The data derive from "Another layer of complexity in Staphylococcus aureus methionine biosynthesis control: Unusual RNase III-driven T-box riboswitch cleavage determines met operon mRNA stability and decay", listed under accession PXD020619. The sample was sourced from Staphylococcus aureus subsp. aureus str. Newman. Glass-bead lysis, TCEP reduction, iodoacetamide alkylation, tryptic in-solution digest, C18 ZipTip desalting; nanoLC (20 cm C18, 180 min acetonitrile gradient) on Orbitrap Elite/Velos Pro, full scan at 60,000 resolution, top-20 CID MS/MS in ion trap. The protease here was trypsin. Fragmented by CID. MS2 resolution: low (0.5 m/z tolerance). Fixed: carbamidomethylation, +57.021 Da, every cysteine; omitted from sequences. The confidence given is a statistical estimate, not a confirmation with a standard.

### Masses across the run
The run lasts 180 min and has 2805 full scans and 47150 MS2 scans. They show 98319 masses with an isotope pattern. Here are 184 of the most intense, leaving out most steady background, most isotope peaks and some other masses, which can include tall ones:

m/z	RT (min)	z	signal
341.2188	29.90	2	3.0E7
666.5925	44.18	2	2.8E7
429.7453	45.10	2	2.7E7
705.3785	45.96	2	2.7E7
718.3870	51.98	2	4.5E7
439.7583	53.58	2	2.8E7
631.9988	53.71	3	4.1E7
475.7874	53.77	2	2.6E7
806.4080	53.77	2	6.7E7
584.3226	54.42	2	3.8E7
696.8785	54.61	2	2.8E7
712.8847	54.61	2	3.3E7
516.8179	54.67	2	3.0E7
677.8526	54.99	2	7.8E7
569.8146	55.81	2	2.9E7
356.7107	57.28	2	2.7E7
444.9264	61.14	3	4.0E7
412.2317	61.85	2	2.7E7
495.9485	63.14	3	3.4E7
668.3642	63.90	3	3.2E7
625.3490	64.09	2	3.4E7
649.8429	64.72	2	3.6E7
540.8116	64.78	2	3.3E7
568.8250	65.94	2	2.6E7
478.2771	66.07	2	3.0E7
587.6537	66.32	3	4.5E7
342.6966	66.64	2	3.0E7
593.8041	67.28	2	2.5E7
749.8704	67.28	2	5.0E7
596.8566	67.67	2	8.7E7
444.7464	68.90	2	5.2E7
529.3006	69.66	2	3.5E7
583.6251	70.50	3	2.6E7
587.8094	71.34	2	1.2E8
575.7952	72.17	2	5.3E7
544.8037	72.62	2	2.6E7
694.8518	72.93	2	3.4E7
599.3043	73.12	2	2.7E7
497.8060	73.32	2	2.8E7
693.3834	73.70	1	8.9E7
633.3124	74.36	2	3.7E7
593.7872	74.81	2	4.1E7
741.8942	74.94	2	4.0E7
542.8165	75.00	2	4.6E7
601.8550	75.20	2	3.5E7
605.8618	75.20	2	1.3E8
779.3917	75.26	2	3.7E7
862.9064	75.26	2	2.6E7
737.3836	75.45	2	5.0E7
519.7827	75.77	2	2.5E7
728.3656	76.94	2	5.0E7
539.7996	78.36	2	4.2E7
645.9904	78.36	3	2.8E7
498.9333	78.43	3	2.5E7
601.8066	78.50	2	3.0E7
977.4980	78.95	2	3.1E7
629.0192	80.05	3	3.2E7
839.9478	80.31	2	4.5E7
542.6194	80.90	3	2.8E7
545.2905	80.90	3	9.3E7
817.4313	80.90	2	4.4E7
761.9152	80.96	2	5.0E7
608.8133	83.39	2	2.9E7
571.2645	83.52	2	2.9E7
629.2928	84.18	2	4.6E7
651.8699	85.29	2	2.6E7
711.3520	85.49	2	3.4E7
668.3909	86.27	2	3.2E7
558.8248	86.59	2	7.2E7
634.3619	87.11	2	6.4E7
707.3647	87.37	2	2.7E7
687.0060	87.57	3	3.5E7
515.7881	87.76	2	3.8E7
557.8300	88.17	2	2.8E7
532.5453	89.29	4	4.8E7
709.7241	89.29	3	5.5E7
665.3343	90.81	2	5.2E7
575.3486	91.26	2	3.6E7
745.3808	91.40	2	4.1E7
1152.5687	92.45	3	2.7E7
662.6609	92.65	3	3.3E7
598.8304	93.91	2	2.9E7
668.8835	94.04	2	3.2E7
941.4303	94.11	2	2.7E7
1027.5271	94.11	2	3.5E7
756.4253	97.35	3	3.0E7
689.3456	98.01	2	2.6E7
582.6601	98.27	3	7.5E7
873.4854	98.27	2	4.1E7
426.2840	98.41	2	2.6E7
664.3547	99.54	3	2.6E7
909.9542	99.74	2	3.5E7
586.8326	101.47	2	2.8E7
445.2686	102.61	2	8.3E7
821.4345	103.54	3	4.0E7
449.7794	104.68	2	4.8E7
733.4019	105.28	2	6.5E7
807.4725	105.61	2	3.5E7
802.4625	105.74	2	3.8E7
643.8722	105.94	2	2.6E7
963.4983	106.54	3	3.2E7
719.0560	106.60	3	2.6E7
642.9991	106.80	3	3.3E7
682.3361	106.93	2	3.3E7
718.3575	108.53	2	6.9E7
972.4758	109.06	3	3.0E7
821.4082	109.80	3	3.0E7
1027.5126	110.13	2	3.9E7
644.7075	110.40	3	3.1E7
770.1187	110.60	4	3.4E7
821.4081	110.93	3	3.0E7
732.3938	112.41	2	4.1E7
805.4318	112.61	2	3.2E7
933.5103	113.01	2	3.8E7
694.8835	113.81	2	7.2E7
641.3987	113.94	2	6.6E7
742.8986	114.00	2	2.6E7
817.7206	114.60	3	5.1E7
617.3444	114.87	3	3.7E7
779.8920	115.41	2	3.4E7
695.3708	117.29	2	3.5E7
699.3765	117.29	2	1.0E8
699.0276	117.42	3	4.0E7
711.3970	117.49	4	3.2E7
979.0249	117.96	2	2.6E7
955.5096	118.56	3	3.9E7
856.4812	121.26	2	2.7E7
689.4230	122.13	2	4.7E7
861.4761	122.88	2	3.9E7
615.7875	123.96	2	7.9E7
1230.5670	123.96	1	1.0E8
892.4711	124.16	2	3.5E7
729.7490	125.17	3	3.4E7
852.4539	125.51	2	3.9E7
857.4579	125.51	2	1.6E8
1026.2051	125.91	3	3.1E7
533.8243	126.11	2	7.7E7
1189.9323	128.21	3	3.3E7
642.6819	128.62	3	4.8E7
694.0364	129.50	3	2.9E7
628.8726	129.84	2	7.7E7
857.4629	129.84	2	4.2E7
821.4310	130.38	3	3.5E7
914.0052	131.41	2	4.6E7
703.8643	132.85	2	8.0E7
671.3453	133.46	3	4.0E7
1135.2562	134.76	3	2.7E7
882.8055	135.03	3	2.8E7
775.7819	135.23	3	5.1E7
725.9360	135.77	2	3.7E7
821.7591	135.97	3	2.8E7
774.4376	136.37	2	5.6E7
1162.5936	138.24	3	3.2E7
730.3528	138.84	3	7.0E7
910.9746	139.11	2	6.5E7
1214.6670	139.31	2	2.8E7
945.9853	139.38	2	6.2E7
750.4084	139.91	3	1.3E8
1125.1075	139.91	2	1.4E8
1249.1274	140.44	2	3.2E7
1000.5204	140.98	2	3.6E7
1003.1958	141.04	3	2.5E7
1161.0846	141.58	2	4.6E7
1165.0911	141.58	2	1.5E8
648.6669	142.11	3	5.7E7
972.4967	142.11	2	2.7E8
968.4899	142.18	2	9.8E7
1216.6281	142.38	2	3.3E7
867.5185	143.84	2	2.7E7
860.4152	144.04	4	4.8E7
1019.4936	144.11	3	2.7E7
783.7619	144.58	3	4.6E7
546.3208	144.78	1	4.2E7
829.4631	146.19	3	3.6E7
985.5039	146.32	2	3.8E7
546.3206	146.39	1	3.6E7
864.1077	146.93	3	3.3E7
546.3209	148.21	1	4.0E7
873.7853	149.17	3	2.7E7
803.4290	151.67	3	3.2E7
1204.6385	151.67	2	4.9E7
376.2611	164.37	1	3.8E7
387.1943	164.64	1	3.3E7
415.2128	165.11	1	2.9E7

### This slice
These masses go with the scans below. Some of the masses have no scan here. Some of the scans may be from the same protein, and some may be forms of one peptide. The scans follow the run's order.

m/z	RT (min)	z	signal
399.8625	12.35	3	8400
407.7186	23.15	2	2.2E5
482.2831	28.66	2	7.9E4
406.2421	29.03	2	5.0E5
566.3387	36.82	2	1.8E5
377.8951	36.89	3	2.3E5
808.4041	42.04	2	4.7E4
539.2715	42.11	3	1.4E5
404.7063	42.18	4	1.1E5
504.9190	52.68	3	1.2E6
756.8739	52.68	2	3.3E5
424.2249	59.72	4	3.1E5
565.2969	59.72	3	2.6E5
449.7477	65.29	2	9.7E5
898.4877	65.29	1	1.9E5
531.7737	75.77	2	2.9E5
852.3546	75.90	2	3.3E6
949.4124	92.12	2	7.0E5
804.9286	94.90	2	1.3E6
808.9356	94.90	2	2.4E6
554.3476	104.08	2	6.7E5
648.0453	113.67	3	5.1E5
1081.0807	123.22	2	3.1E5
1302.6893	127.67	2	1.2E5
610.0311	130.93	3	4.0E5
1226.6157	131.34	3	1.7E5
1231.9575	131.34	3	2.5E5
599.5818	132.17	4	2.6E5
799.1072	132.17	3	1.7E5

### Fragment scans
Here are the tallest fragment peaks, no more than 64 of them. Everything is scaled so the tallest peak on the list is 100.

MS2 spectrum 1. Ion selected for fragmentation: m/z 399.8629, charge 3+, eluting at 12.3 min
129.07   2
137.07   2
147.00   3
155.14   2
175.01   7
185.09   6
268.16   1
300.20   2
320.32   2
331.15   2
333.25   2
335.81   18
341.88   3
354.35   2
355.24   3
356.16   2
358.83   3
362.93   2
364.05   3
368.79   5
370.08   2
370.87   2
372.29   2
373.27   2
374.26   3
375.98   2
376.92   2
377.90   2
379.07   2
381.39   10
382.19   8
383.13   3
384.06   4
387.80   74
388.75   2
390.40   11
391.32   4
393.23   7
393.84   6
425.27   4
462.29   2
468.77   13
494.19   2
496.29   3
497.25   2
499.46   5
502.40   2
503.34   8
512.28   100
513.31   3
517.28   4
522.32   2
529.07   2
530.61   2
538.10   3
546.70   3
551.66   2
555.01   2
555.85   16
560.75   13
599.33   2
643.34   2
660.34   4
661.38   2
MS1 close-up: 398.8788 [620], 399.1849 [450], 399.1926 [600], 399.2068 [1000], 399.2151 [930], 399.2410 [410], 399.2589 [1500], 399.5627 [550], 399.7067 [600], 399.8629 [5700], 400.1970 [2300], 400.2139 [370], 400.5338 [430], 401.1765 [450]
Peak annotations:
* 425.27 = y7++
* 468.77 = y8++
* 512.28 = y9++
* 555.85 = y10++
* 175.01 = b2
* 503.34 = y9-H2O++
Best match: SSSSLHHGYSK(+8.01) (secure)

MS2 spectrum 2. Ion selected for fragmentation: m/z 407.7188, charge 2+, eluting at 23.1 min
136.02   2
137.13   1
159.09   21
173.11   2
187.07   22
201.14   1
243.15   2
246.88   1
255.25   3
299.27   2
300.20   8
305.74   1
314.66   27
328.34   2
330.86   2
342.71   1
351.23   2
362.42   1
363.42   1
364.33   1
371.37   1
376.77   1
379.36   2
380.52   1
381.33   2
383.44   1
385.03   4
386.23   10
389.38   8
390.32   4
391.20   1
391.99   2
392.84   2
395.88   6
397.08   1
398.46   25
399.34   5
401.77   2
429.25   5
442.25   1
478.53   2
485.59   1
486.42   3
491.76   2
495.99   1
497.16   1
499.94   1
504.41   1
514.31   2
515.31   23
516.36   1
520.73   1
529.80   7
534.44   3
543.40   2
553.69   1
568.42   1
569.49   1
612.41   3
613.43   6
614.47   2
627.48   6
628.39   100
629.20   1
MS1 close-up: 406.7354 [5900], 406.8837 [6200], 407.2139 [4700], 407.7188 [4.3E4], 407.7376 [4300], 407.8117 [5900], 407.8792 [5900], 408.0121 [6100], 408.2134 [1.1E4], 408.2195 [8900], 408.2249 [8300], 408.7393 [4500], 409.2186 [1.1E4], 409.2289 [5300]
Peak annotations:
* 386.23 = y3
* 515.31 = y4
* 628.39 = y5
* 314.66 = y5++
* 187.07 = b2
* 300.20 = b3
* 429.25 = b4
* 612.41 = b6-H2O
* 159.09 = a2
* 398.46 = precursor-H2O++
* 629.20 = y5 13C
Best match: SVLESNR(+10.01) (secure)

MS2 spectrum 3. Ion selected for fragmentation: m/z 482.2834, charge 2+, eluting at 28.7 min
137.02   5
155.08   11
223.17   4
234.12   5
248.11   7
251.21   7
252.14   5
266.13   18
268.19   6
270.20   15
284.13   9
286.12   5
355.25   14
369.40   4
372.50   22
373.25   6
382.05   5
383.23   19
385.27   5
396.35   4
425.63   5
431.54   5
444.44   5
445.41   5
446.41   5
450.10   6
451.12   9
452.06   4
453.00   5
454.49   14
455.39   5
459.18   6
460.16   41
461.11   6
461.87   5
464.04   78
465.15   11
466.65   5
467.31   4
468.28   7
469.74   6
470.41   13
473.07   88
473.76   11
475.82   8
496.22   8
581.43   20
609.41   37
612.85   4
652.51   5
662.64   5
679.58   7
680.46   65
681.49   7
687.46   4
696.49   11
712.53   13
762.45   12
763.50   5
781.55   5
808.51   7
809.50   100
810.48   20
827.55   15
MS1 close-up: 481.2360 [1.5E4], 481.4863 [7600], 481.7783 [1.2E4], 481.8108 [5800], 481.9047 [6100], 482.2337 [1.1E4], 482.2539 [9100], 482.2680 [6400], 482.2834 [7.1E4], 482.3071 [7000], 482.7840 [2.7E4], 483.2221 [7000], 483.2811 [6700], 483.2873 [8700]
Peak annotations:
* 155.08 = y1
* 284.13 = y2
* 581.43 = y5
* 696.49 = y6
* 268.19 = b2
* 383.23 = b3
* 496.22 = b4
* 609.41 = b5
* 680.46 = b6
* 809.50 = b7
* 266.13 = y2-H2O
* 251.21 = b2-NH3
* 355.25 = y3 or a3
* 473.07 = precursor-H2O++
* 681.49 = b6 13C
* 810.48 = b7 13C
Best match: TR(+10.01)DLLAEK(+8.01) (secure)

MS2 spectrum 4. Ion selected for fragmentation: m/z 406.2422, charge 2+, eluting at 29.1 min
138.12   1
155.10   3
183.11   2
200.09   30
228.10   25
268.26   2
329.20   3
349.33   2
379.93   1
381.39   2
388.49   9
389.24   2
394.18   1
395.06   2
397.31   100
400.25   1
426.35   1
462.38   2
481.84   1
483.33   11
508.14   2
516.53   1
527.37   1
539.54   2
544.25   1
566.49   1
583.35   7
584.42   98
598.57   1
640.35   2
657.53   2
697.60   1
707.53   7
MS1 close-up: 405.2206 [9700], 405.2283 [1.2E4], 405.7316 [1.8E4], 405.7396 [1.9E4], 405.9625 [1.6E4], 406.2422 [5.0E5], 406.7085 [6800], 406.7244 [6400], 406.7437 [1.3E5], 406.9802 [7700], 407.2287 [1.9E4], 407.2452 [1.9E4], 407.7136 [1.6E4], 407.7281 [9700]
Peak annotations:
* 155.10 = y1
* 268.26 = y2
* 483.33 = y4
* 584.42 = y5
* 228.10 = b2
* 329.20 = b3
* 640.35 = b6-NH3
* 200.09 = a2
* 397.31 = precursor-H2O++
Best match: NLTSQIK(+8.01) (secure)

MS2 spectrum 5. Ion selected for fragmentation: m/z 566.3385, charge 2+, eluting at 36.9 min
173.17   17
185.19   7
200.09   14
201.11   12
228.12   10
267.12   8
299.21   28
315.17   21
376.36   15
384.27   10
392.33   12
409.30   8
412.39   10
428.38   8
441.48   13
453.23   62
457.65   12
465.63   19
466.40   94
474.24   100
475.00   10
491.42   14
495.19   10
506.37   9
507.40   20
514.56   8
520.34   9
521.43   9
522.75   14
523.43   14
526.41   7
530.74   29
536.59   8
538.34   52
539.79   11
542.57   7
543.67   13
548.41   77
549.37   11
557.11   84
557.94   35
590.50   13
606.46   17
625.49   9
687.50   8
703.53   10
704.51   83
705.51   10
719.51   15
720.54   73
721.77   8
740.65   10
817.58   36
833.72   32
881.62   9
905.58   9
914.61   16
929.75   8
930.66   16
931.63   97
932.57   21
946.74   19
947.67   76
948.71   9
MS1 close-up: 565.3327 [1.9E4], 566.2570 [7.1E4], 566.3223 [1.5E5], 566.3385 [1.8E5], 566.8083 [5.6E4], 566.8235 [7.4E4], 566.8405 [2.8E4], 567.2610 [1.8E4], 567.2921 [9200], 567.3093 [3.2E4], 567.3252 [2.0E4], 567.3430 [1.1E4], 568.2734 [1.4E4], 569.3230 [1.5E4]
Peak annotations:
* 392.33 = y3
* 507.40 = y4
* 606.46 = y5
* 720.54 = y6
* 833.72 = y7
* 947.67 = y8
* 474.24 = y8++
* 185.19 = b2
* 299.21 = b3
* 412.39 = b4
* 526.41 = b5
* 625.49 = b6
* 703.53 = y6-NH3
* 929.75 = y8-H2O
* 930.66 = y8-NH3
* 384.27 = a4
* 557.11 = precursor-H2O++
* 948.71 = y8 13C
Best match: AININVDTK(+8.01)K(+8.01) (secure)

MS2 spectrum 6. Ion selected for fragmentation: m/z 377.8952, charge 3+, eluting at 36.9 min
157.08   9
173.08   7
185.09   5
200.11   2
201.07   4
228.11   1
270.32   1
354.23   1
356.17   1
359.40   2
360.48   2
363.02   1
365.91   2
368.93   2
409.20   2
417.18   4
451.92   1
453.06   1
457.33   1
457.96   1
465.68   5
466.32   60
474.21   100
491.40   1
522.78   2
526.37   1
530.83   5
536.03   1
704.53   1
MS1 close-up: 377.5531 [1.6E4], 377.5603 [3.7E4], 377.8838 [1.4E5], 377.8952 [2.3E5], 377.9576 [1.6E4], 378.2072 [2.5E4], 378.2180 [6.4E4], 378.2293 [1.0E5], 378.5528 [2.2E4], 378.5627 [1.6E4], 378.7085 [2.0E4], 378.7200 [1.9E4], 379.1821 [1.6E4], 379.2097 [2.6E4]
Peak annotations:
* 417.18 = y7++
* 474.21 = y8++
* 530.83 = y9++
* 185.09 = b2
* 157.08 = a2
Best match: AININVDTK(+8.01)K(+8.01) (secure)

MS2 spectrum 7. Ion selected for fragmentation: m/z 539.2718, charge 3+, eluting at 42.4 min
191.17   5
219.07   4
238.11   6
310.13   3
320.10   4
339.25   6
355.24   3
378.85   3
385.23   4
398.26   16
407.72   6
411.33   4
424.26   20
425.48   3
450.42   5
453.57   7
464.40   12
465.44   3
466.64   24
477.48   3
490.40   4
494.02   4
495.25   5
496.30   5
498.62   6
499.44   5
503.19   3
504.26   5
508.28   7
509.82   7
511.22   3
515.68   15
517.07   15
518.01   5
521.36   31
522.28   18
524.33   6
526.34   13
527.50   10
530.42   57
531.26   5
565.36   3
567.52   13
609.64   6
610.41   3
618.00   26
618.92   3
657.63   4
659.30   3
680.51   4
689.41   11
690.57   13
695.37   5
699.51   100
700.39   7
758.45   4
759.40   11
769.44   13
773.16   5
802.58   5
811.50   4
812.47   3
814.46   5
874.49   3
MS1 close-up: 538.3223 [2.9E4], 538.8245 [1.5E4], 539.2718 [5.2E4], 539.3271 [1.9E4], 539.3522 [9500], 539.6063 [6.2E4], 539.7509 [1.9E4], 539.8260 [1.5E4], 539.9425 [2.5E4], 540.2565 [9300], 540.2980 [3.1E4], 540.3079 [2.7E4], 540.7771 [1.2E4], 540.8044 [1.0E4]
Peak annotations:
* 398.26 = y3
* 526.34 = y4
* 689.41 = y5
* 802.58 = y6
* 567.52 = y9++
* 618.00 = y10++
* 699.51 = y11++
* 466.64 = y11+++
* 515.68 = y12+++
* 219.07 = b2
* 814.46 = b7
* 407.72 = b7++
* 464.40 = b8++
* 690.57 = y11-H2O++
* 191.17 = a2
Best match: AFYTHGHLYQVNR(+10.01) (secure)

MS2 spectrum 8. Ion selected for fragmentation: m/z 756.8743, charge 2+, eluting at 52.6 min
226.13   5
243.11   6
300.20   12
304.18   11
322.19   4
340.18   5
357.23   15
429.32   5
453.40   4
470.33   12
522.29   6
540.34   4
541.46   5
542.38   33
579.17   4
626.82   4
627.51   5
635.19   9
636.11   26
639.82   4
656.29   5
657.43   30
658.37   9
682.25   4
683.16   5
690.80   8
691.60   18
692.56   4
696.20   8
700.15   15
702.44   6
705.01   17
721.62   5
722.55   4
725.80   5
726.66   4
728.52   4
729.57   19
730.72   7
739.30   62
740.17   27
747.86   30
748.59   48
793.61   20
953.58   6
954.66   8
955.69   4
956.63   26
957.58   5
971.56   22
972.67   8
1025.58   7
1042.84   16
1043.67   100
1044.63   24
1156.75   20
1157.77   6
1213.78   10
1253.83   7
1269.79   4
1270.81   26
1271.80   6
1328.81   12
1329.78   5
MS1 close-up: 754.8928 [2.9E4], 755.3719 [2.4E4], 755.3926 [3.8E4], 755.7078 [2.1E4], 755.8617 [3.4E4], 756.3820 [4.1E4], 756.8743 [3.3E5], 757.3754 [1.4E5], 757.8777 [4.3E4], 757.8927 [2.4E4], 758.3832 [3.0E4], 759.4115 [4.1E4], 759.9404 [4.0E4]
Peak annotations:
* 300.20 = y2
* 429.32 = y3
* 542.38 = y4
* 657.43 = y5
* 793.61 = y6
* 956.63 = y7
* 1043.67 = y8
* 1156.75 = y9
* 579.17 = y9++
* 1270.81 = y10
* 636.11 = y10++
* 700.15 = y11++
* 243.11 = b2
* 357.23 = b3
* 470.33 = b4
* 971.56 = b8
* 1213.78 = b10
* 1328.81 = b11
* 1025.58 = y8-H2O
* 1253.83 = y10-NH3
* 226.13 = b2-NH3
* 340.18 = b3-NH3
* 453.40 = b4-NH3
* 540.34 = b5-NH3
* 702.44 = b6-H2O
* 953.58 = b8-H2O
* 954.66 = b8-NH3
* 747.86 = precursor-H2O++
* 658.37 = y5 13C
* 955.69 = b8-NH3 13C
* 957.58 = y7 13C
* 972.67 = b8 13C
* 1044.63 = y8 13C
* 1157.77 = y9 13C
* 1271.80 = y10 13C
* 1329.78 = b11 13C
Best match: NQNISYK(+8.01)DLEDR(+10.01) (secure)

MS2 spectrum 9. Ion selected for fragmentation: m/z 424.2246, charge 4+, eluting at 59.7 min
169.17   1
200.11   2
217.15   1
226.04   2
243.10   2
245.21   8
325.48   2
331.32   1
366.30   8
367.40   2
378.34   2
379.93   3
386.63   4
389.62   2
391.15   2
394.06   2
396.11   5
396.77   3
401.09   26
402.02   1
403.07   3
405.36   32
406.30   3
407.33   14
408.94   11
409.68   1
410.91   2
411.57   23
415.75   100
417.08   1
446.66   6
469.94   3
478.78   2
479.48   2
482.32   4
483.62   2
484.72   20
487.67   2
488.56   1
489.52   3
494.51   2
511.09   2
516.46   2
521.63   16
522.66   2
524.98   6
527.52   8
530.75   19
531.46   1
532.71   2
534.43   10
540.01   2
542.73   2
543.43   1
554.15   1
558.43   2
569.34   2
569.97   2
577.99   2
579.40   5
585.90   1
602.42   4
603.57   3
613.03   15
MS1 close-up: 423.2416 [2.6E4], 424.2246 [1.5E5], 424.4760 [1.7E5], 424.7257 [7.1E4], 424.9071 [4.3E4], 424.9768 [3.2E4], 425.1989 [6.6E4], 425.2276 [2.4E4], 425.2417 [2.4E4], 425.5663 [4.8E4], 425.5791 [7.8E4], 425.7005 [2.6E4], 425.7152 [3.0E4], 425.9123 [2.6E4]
Peak annotations:
* 613.03 = y10++
* 408.94 = y10+++
* 484.72 = y12+++
* 243.10 = b2
* 482.32 = b8++
* 415.75 = b7-H2O++
Best match: NQNISYKDLEDKVK (secure)

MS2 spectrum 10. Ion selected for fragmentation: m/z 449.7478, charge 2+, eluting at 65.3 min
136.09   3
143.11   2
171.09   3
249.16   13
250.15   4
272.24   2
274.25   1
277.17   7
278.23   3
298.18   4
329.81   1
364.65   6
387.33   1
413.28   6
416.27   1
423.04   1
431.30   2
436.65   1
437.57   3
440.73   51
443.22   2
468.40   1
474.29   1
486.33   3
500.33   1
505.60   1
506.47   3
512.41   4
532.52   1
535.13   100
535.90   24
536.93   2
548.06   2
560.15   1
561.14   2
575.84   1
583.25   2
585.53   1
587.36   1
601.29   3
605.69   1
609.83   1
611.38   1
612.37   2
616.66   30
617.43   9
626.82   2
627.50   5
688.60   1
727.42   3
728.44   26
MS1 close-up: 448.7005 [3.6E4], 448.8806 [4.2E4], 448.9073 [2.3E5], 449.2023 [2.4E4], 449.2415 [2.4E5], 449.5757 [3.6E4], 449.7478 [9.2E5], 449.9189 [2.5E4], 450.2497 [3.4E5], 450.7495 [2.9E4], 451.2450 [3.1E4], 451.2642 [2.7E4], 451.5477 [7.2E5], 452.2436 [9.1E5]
Peak annotations:
* 298.18 = y2
* 413.28 = y3
* 512.41 = y4
* 627.50 = y5
* 728.44 = y6
* 364.65 = y6++
* 171.09 = b2
* 486.33 = b5
* 601.29 = b6
* 440.73 = precursor-H2O++
Best match: GITDVDLR(+10.01) (secure)

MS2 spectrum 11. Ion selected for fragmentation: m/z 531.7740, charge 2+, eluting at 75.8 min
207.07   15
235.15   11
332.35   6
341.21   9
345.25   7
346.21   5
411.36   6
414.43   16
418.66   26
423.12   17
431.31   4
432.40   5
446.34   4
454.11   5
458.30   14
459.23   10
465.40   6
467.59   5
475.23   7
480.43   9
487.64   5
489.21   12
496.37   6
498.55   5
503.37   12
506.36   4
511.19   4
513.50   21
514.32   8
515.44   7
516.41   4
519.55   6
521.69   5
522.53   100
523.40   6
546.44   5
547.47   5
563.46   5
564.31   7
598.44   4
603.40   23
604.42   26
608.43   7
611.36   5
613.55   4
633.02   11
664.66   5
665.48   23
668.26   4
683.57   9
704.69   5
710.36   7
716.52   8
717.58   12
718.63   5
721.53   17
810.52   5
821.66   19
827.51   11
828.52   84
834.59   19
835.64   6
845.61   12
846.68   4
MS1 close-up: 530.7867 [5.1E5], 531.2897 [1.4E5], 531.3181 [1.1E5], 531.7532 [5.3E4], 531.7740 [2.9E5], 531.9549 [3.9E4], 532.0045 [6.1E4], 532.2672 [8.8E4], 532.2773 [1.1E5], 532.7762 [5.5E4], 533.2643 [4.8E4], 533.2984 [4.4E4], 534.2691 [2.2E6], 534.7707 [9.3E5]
Peak annotations:
* 465.40 = y3
* 564.31 = y4
* 665.48 = y5
* 828.52 = y6
* 235.15 = b2
* 598.44 = b5
* 810.52 = y6-H2O
* 207.07 = a2
* 522.53 = precursor-H2O++
Best match: AYYTVYFK(+8.01) (secure)

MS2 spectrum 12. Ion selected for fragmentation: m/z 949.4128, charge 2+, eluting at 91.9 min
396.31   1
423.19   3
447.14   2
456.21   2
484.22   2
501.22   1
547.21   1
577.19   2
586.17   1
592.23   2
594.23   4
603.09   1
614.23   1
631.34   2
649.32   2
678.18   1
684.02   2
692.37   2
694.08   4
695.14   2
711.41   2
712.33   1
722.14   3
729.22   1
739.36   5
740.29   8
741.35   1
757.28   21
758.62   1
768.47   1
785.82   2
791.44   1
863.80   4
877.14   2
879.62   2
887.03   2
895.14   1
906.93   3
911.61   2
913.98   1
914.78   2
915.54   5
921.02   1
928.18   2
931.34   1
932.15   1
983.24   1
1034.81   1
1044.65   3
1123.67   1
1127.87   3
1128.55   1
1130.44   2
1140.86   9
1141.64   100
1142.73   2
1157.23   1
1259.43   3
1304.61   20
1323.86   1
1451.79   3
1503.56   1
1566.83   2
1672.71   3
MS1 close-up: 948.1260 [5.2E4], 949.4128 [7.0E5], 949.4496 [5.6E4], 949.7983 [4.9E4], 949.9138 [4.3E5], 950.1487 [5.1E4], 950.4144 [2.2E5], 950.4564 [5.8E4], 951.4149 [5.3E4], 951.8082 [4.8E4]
Peak annotations:
* 396.31 = y4
* 768.47 = y7
* 915.54 = y8
* 1044.65 = y9
* 1141.64 = y10
* 1304.61 = y11
* 1451.79 = y12
* 863.80 = y14++
* 447.14 = b4
* 594.23 = b5
* 757.28 = b6
* 1259.43 = b10
* 1672.71 = b14
* 577.19 = b5-NH3
* 739.36 = b6-H2O
* 740.29 = b6-NH3
* 741.35 = b6-NH3 13C
* 1142.73 = y10 13C
Best match: GNCDFYPEFENEAVAK(+8.01) (secure)

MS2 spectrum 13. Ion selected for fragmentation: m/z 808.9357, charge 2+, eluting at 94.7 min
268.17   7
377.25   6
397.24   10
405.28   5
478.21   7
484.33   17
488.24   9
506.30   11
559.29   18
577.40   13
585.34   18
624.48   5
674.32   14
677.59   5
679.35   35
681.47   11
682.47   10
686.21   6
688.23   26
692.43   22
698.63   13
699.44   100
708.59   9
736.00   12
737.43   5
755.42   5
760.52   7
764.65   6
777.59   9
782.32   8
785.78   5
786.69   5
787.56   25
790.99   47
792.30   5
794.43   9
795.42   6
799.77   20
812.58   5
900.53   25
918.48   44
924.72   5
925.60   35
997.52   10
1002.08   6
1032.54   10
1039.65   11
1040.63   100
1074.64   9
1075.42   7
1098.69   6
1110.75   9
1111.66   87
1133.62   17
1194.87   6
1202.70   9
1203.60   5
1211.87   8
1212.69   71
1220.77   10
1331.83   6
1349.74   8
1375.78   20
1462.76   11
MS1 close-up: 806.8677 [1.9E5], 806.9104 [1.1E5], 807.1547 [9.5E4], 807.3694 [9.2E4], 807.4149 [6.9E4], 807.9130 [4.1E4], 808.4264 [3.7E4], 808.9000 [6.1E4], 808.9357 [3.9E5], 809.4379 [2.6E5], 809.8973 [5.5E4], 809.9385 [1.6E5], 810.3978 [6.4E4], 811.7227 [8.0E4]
Peak annotations:
* 268.17 = y2
* 397.24 = y3
* 484.33 = y4
* 585.34 = y5
* 699.44 = y6
* 812.58 = y7
* 925.60 = y8
* 1040.63 = y9
* 1111.66 = y10
* 1212.69 = y11
* 1375.78 = y12
* 405.28 = b4
* 506.30 = b5
* 577.40 = b6
* 692.43 = b7
* 918.48 = b9
* 1032.54 = b10
* 1133.62 = b11
* 1220.77 = b12
* 1349.74 = b13
* 1462.76 = b14
* 681.47 = y6-H2O
* 794.43 = y7-H2O
* 736.00 = y13-H2O++
* 764.65 = y14-H2O++
* 488.24 = b5-H2O
* 559.29 = b6-H2O
* 674.32 = b7-H2O
* 900.53 = b9-H2O
* 1202.70 = b12-H2O
* 1331.83 = b13-H2O
* 377.25 = a4
* 478.21 = a5
Best match: AGIYTADLINTSEIK(+8.01) (secure)

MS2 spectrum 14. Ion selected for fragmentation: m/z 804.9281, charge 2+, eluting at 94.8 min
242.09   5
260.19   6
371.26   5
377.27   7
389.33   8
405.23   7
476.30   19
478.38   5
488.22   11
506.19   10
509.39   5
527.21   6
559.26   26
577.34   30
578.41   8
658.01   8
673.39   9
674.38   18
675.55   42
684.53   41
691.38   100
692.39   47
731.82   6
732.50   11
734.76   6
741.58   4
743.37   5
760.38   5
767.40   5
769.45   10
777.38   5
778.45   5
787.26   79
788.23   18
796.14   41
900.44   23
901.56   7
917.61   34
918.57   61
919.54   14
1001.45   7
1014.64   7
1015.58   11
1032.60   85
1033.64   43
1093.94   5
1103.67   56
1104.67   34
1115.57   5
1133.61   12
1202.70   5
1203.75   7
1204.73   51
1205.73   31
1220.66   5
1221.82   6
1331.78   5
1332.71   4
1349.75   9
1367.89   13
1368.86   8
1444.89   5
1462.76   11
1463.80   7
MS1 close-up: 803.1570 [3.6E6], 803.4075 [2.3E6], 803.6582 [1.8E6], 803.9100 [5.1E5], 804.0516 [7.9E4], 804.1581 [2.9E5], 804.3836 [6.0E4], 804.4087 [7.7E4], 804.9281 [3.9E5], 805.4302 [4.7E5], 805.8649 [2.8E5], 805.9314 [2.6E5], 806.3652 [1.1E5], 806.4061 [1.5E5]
Compared with scan 13, the neutral mass is about 8.02 Da lighter. Recurring here: that scan's b4, b5, b9, b11, b12, b13 and b14. Moved by the same mass: scan 13's y2 to 260.19, y3 to 389.33, y4 to 476.30, y6 to 691.38, y8 to 917.61.
Peak annotations:
* 260.19 = y2
* 389.33 = y3
* 476.30 = y4
* 691.38 = y6
* 917.61 = y8
* 1032.60 = y9
* 1103.67 = y10
* 1204.73 = y11
* 1367.89 = y12
* 684.53 = y12++
* 769.45 = y14++
* 405.23 = b4
* 506.19 = b5
* 918.57 = b9
* 1133.61 = b11
* 1220.66 = b12
* 1349.75 = b13
* 1462.76 = b14
* 371.26 = y3-H2O
* 673.39 = y6-H2O
* 488.22 = b5-H2O
* 900.44 = b9-H2O
* 1115.57 = b11-H2O
* 1202.70 = b12-H2O
* 1203.75 = b12-NH3
* 1331.78 = b13-H2O
* 1444.89 = b14-H2O
* 377.27 = a4
* 478.38 = a5
* 777.38 = a8
* 559.26 = b6-H2O or y5-H2O
* 577.34 = y5 or b6
* 674.38 = b7-H2O or y6-NH3
* 1015.58 = b10-NH3 or y9-NH3
* 796.14 = precursor-H2O++
* 919.54 = b9 13C
* 1033.64 = y9 13C
* 1104.67 = y10 13C
* 1205.73 = y11 13C
* 1368.86 = y12 13C
Best match: AGIYTADLINTSEIK (secure)

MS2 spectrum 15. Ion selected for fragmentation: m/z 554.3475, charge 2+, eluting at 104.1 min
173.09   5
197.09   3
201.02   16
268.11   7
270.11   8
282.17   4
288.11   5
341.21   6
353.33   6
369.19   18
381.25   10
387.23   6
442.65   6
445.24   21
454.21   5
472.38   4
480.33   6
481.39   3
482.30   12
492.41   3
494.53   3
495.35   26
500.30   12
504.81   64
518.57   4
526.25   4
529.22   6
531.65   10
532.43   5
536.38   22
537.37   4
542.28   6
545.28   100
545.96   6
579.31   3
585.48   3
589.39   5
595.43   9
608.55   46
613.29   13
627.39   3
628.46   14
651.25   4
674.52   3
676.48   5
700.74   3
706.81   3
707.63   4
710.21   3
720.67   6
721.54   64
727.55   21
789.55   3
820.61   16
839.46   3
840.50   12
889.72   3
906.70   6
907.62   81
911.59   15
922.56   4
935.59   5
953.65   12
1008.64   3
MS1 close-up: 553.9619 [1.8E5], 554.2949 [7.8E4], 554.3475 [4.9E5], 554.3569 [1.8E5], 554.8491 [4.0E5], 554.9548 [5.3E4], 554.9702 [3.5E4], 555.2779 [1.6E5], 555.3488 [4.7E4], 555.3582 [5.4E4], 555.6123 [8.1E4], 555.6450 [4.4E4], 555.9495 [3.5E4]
Peak annotations:
* 268.11 = y2
* 381.25 = y3
* 495.35 = y4
* 608.55 = y5
* 721.54 = y6
* 820.61 = y7
* 907.62 = y8
* 201.02 = b2
* 288.11 = b3
* 387.23 = b4
* 500.30 = b5
* 613.29 = b6
* 727.55 = b7
* 840.50 = b8
* 953.65 = b9
* 889.72 = y8-H2O
* 270.11 = b3-H2O
* 369.19 = b4-H2O
* 482.30 = b5-H2O
* 595.43 = b6-H2O
* 935.59 = b9-H2O
* 173.09 = a2
* 545.28 = precursor-H2O++
Best match: AESVLINLLK(+8.01) (secure)

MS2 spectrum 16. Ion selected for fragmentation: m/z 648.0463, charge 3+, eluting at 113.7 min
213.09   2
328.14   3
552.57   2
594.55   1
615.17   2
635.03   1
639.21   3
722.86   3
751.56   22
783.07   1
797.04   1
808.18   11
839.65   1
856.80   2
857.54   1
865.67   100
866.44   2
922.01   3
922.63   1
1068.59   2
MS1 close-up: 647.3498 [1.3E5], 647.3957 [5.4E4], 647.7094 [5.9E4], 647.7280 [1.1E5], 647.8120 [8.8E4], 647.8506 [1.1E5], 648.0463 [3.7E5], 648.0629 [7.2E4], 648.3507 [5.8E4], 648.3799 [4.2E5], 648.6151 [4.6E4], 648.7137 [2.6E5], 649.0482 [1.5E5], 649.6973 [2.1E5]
Peak annotations:
* 722.86 = y13++
* 751.56 = y14++
* 808.18 = y15++
* 865.67 = y16++
* 922.01 = y17++
* 615.17 = y17+++
* 213.09 = b2
* 328.14 = b3
Best match: VIDLGNNITIK(+8.01)DVEAAIK(+8.01) (probable)

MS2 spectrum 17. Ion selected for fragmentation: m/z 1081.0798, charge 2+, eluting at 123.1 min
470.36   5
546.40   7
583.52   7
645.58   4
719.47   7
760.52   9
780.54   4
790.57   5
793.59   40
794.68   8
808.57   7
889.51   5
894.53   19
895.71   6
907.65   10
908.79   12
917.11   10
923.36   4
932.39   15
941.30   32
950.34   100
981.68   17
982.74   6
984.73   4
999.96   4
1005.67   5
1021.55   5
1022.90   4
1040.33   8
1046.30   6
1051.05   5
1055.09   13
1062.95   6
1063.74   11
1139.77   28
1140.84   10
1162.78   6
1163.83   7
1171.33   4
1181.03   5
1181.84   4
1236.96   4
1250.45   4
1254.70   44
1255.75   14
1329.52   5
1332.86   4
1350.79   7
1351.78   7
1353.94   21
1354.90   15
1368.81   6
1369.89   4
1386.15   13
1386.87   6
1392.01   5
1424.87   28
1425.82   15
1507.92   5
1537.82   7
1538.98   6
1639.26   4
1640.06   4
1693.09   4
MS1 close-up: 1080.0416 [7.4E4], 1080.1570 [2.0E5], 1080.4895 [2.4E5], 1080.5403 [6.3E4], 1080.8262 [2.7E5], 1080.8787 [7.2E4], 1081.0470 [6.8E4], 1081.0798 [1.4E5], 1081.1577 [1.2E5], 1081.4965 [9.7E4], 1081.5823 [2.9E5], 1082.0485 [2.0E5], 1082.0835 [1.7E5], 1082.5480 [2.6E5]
Peak annotations:
* 470.36 = y4
* 583.52 = y5
* 1254.70 = y12
* 1353.94 = y13
* 1424.87 = y14
* 950.34 = y18++
* 808.57 = b7
* 907.65 = b8
* 1021.55 = b9
* 760.52 = y15-H2O++
* 941.30 = y18-H2O++
* 719.47 = b6-H2O
* 790.57 = b7-H2O
* 889.51 = b8-H2O
* 1162.78 = b11-NH3
* 1350.79 = b13-NH3
* 780.54 = a7
* 1255.75 = y12 13C
* 1351.78 = b13-NH3 13C
* 1354.90 = y13 13C
* 1425.82 = y14 13C
Best match: YVPYTIAVNGTSTPNLSDLK(+8.01) (probable)

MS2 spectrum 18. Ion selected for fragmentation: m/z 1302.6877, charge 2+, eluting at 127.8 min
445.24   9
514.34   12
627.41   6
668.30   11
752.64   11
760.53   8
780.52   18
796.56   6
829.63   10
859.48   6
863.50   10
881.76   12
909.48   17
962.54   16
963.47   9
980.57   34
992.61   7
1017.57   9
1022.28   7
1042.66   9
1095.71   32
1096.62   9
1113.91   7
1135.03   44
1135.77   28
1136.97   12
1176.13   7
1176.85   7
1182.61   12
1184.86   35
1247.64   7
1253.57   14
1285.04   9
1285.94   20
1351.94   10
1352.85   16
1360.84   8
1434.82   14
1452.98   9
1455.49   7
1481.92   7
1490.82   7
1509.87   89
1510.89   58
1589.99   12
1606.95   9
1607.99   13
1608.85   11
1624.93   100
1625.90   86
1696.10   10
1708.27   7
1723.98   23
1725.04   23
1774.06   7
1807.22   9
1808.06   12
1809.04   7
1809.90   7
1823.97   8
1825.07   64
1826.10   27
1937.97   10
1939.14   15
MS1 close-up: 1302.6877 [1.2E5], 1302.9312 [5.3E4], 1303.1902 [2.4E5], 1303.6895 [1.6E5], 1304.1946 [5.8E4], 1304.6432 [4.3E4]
Peak annotations:
* 796.56 = y7
* 909.48 = y8
* 1351.94 = y12
* 1452.98 = y13
* 1509.87 = y14
* 1624.93 = y15
* 1723.98 = y16
* 1825.07 = y17
* 1937.97 = y18
* 1135.03 = y21++
* 1184.86 = y22++
* 780.52 = b7
* 881.76 = b8
* 980.57 = b9
* 1095.71 = b10
* 627.41 = b12++
* 1696.10 = b16
* 1809.04 = b17
* 1247.64 = y11-NH3
* 1434.82 = y13-H2O
* 1606.95 = y15-H2O
* 1808.06 = y17-NH3
* 863.50 = b8-H2O
* 962.54 = b9-H2O
* 1253.57 = y23++ or b12
* 963.47 = b9-H2O 13C
* 1096.62 = b10 13C
* 1510.89 = y14 13C
* 1625.90 = y15 13C
* 1725.04 = y16 13C
* 1809.90 = b17 13C
* 1826.10 = y17 13C
Best match: VHVPYAITVN(+0.98)GTSQNILSSLTFNK (secure)

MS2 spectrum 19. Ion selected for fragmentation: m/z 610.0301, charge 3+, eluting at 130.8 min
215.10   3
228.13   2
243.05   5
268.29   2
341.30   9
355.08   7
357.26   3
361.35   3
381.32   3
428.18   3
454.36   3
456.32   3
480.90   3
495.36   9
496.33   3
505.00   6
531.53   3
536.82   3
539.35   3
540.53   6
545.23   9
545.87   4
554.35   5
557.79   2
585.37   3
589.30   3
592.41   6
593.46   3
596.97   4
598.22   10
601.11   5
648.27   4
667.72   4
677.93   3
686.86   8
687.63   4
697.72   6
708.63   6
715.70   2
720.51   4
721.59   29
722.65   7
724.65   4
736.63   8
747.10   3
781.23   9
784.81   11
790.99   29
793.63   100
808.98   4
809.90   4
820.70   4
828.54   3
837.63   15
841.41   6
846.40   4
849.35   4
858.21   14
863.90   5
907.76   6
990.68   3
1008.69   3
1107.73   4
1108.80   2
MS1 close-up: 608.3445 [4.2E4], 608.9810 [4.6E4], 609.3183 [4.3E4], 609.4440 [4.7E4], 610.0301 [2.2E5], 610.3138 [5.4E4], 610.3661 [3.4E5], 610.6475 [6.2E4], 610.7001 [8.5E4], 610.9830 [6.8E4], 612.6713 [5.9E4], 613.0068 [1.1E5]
Compared with scan 15, the neutral mass is about 720.39 Da heavier. Recurring here: that scan's y2, y3, y4, y7 and y8. Moved by the same mass: scan 15's b3 to 1008.69 (b9 here).
Peak annotations:
* 268.29 = y2
* 381.32 = y3
* 495.36 = y4
* 820.70 = y7
* 907.76 = y8
* 454.36 = y8++
* 736.63 = y13++
* 793.63 = y14++
* 858.21 = y15++
* 357.26 = b3
* 456.32 = b4
* 585.37 = b5
* 1008.69 = b9
* 505.00 = b9++
* 724.65 = b13++
* 781.23 = b14++
* 837.63 = b15++
* 784.81 = y14-H2O++
* 721.59 = y6 or b6
* 496.33 = y4 13C
Best match: IENVEK(+8.01)AESVLINLLK(+8.01) (secure)

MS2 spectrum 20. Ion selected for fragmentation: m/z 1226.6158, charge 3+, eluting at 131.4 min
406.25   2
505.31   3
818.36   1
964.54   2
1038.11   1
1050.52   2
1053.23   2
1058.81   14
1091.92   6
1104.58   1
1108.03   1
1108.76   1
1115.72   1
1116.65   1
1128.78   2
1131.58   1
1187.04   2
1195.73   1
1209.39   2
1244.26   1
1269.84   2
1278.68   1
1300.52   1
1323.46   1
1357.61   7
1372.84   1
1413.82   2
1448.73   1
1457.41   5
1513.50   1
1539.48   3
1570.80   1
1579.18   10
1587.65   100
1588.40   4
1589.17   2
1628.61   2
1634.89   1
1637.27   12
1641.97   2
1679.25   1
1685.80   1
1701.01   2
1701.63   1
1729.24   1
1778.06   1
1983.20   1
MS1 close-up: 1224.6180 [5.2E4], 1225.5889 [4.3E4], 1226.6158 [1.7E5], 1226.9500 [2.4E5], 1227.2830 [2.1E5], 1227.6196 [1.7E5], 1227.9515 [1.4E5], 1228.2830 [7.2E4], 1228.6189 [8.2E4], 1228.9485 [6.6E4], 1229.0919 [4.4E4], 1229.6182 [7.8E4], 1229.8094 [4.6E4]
Peak annotations:
* 1357.61 = y24++
* 1413.82 = y25++
* 1457.41 = y26++
* 1587.65 = y28++
* 1058.81 = y28+++
* 1637.27 = y29++
* 1091.92 = y29+++
* 406.25 = b3
* 505.31 = b4
* 1579.18 = y28-NH3++
Best match: NYQVPYSINLNGTSTNILSNLSFSNKPWTNYK (probable)

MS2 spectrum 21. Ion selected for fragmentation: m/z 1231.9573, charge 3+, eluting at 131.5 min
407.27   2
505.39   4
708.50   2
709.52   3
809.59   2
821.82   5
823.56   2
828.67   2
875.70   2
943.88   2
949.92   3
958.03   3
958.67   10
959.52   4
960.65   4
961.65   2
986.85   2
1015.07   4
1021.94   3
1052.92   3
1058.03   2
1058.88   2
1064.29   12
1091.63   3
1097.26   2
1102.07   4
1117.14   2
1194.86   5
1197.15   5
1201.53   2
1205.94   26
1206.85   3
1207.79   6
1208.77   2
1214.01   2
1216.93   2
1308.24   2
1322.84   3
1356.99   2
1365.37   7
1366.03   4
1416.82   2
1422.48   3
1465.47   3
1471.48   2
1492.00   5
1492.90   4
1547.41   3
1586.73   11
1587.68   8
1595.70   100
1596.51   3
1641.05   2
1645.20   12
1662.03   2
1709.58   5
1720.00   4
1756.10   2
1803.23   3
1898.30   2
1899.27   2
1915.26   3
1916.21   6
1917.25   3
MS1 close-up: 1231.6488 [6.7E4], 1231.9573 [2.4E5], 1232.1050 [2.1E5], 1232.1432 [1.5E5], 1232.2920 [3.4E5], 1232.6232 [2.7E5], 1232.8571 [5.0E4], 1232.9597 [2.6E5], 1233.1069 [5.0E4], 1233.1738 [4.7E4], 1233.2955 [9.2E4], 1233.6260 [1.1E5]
Compared with scan 20, this peptide measures about 16.02 Da heavier. The peaks in common include scan 20's b4. Shifted by that mass, divided by the ion's charge: scan 20's y24++ to 1365.37, y26++ to 1465.47, y28++ to 1595.70, y28+++ to 1064.29, y29++ to 1645.20.
Peak annotations:
* 1194.86 = y21++
* 1308.24 = y23++
* 1365.37 = y24++
* 1465.47 = y26++
* 1595.70 = y28++
* 1064.29 = y28+++
* 1645.20 = y29++
* 505.39 = b4
* 1586.73 = y28-H2O++ or y28-NH3++
Best match: NYQVPYSINLNGTSTNILSNLSFSNK(+8.01)PWTNYK(+8.01) (uncertain)

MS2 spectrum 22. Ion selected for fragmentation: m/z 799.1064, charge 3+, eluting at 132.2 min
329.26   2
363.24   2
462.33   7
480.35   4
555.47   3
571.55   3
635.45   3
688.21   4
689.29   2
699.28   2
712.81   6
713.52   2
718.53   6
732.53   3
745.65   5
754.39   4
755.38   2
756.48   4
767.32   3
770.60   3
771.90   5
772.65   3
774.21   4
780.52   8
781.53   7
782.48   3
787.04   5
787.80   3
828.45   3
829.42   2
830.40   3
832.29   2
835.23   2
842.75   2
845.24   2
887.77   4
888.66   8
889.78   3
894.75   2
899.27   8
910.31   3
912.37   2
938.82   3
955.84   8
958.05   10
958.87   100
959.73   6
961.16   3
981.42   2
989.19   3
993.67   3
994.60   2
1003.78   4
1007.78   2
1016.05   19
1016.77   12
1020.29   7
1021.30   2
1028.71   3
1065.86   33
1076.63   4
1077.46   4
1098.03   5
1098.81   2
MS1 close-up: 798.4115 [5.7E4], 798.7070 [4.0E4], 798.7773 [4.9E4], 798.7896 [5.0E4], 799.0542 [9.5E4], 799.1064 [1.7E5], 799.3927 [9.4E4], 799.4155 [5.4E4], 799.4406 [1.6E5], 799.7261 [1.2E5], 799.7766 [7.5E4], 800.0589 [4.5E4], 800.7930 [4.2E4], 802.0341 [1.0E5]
Peak annotations:
* 555.47 = y5
* 718.53 = y6
* 888.66 = y8
* 958.87 = y16++
* 1016.05 = y17++
* 1065.86 = y18++
* 480.35 = b4
* 889.78 = y8 13C
Best match: EK(+8.01)VDPYLR(+10.01)PLYDGLYTVLGR(+10.01) (secure)

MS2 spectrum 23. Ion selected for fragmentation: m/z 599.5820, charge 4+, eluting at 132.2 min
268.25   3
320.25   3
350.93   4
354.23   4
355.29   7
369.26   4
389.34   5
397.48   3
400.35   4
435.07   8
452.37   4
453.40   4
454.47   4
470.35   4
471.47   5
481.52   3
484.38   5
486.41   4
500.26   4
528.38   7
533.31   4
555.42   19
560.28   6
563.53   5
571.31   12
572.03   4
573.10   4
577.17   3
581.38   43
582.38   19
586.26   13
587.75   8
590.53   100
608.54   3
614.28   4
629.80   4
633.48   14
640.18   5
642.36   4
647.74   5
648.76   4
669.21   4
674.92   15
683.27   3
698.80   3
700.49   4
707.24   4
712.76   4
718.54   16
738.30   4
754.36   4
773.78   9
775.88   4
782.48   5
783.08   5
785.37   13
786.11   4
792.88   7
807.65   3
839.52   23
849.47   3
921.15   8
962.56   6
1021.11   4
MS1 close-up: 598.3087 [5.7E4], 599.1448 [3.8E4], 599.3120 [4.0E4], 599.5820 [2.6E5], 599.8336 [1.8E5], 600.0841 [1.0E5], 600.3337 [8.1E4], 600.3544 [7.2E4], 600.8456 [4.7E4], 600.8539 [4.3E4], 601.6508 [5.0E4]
Peak annotations:
* 355.29 = y3
* 454.47 = y4
* 555.42 = y5
* 718.54 = y6
* 783.08 = b13++
* 839.52 = b14++
* 921.15 = b15++
* 1021.11 = b17++
* 700.49 = y6-H2O
Best match: EK(+8.01)VDPYLR(+10.01)PLYDGLYTVLGR(+10.01) (favoured)

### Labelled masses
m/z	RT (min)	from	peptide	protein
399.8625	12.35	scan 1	SSSSLHHGYSK(+8.01)	NWMN_1872 (or a close relative)
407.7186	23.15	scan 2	SVLESNR(+10.01)	NWMN_1872 (or a close relative)
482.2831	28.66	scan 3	TR(+10.01)DLLAEK(+8.01)	Phosphoesterase (A0A0H3K885)
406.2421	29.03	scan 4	NLTSQIK(+8.01)	NWMN_1872 (or a close relative)
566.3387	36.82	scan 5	AININVDTK(+8.01)K(+8.01)	NWMN_1872
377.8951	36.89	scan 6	AININVDTK(+8.01)K(+8.01)	NWMN_1872
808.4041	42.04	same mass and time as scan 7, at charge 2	AFYTHGHLYQVNR(+10.01)	Phosphoesterase (A0A0H3K885)
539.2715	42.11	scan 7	AFYTHGHLYQVNR(+10.01)	Phosphoesterase (A0A0H3K885)
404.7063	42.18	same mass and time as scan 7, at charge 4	AFYTHGHLYQVNR(+10.01)	Phosphoesterase (A0A0H3K885)
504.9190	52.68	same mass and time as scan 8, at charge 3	NQNISYK(+8.01)DLEDR(+10.01)	NWMN_1872
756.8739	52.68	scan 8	NQNISYK(+8.01)DLEDR(+10.01)	NWMN_1872
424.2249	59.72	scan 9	NQNISYKDLEDKVK	NWMN_1872
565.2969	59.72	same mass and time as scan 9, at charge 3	NQNISYKDLEDKVK	NWMN_1872
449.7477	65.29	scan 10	GITDVDLR(+10.01)	NWMN_1872 (or a close relative)
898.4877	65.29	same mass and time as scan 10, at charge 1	GITDVDLR(+10.01)	NWMN_1872 (or a close relative)
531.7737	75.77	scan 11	AYYTVYFK(+8.01)	NWMN_1872 (or a close relative)
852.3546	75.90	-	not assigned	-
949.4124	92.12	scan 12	GNCDFYPEFENEAVAK(+8.01)	Phosphoesterase (A0A0H3K885)
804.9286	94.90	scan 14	AGIYTADLINTSEIK	NWMN_1872
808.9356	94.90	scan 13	AGIYTADLINTSEIK(+8.01)	NWMN_1872
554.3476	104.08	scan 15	AESVLINLLK(+8.01)	phoH
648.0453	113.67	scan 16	VIDLGNNITIK(+8.01)DVEAAIK(+8.01)	phoH
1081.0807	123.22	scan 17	YVPYTIAVNGTSTPNLSDLK(+8.01)	a variant or close relative of NWMN_1872
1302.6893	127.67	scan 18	VHVPYAITVN(+0.98)GTSQNILSSLTFNK	NWMN_1872
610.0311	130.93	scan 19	IENVEK(+8.01)AESVLINLLK(+8.01)	phoH
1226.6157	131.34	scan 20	NYQVPYSINLNGTSTNILSNLSFSNKPWTNYK	NWMN_1872 (or a close relative)
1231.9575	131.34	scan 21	NYQVPYSINLNGTSTNILSNLSFSNK(+8.01)PWTNYK(+8.01) (uncertain)	NWMN_1872 (or a close relative), if the peptide is right
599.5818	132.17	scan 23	EK(+8.01)VDPYLR(+10.01)PLYDGLYTVLGR(+10.01) (uncertain)	phoH, if the peptide is right
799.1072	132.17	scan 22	EK(+8.01)VDPYLR(+10.01)PLYDGLYTVLGR(+10.01)	phoH

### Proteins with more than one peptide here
- Scans 1, 2, 4, 5, 6, 8, 9, 10, 11, 13, 14, 17, 18 and 20: 12 peptides of 65 kDa membrane protein (NWMN_1872, A6QIG2) or of its close relatives. Scan 21 may belong here too.
- Scans 3, 7 and 12: 3 peptides of Phosphoesterase (NWMN_1065, A0A0H3K885). These scans cover residues 53-68 and 74-94 of its 167 residues.
- Scans 15, 16, 19 and 22: 4 peptides of PhoH-like protein (phoH, A0A0H3KCZ9). These scans cover residues 49-82 and 181-200 of its 315 residues. Scan 23 may belong here too.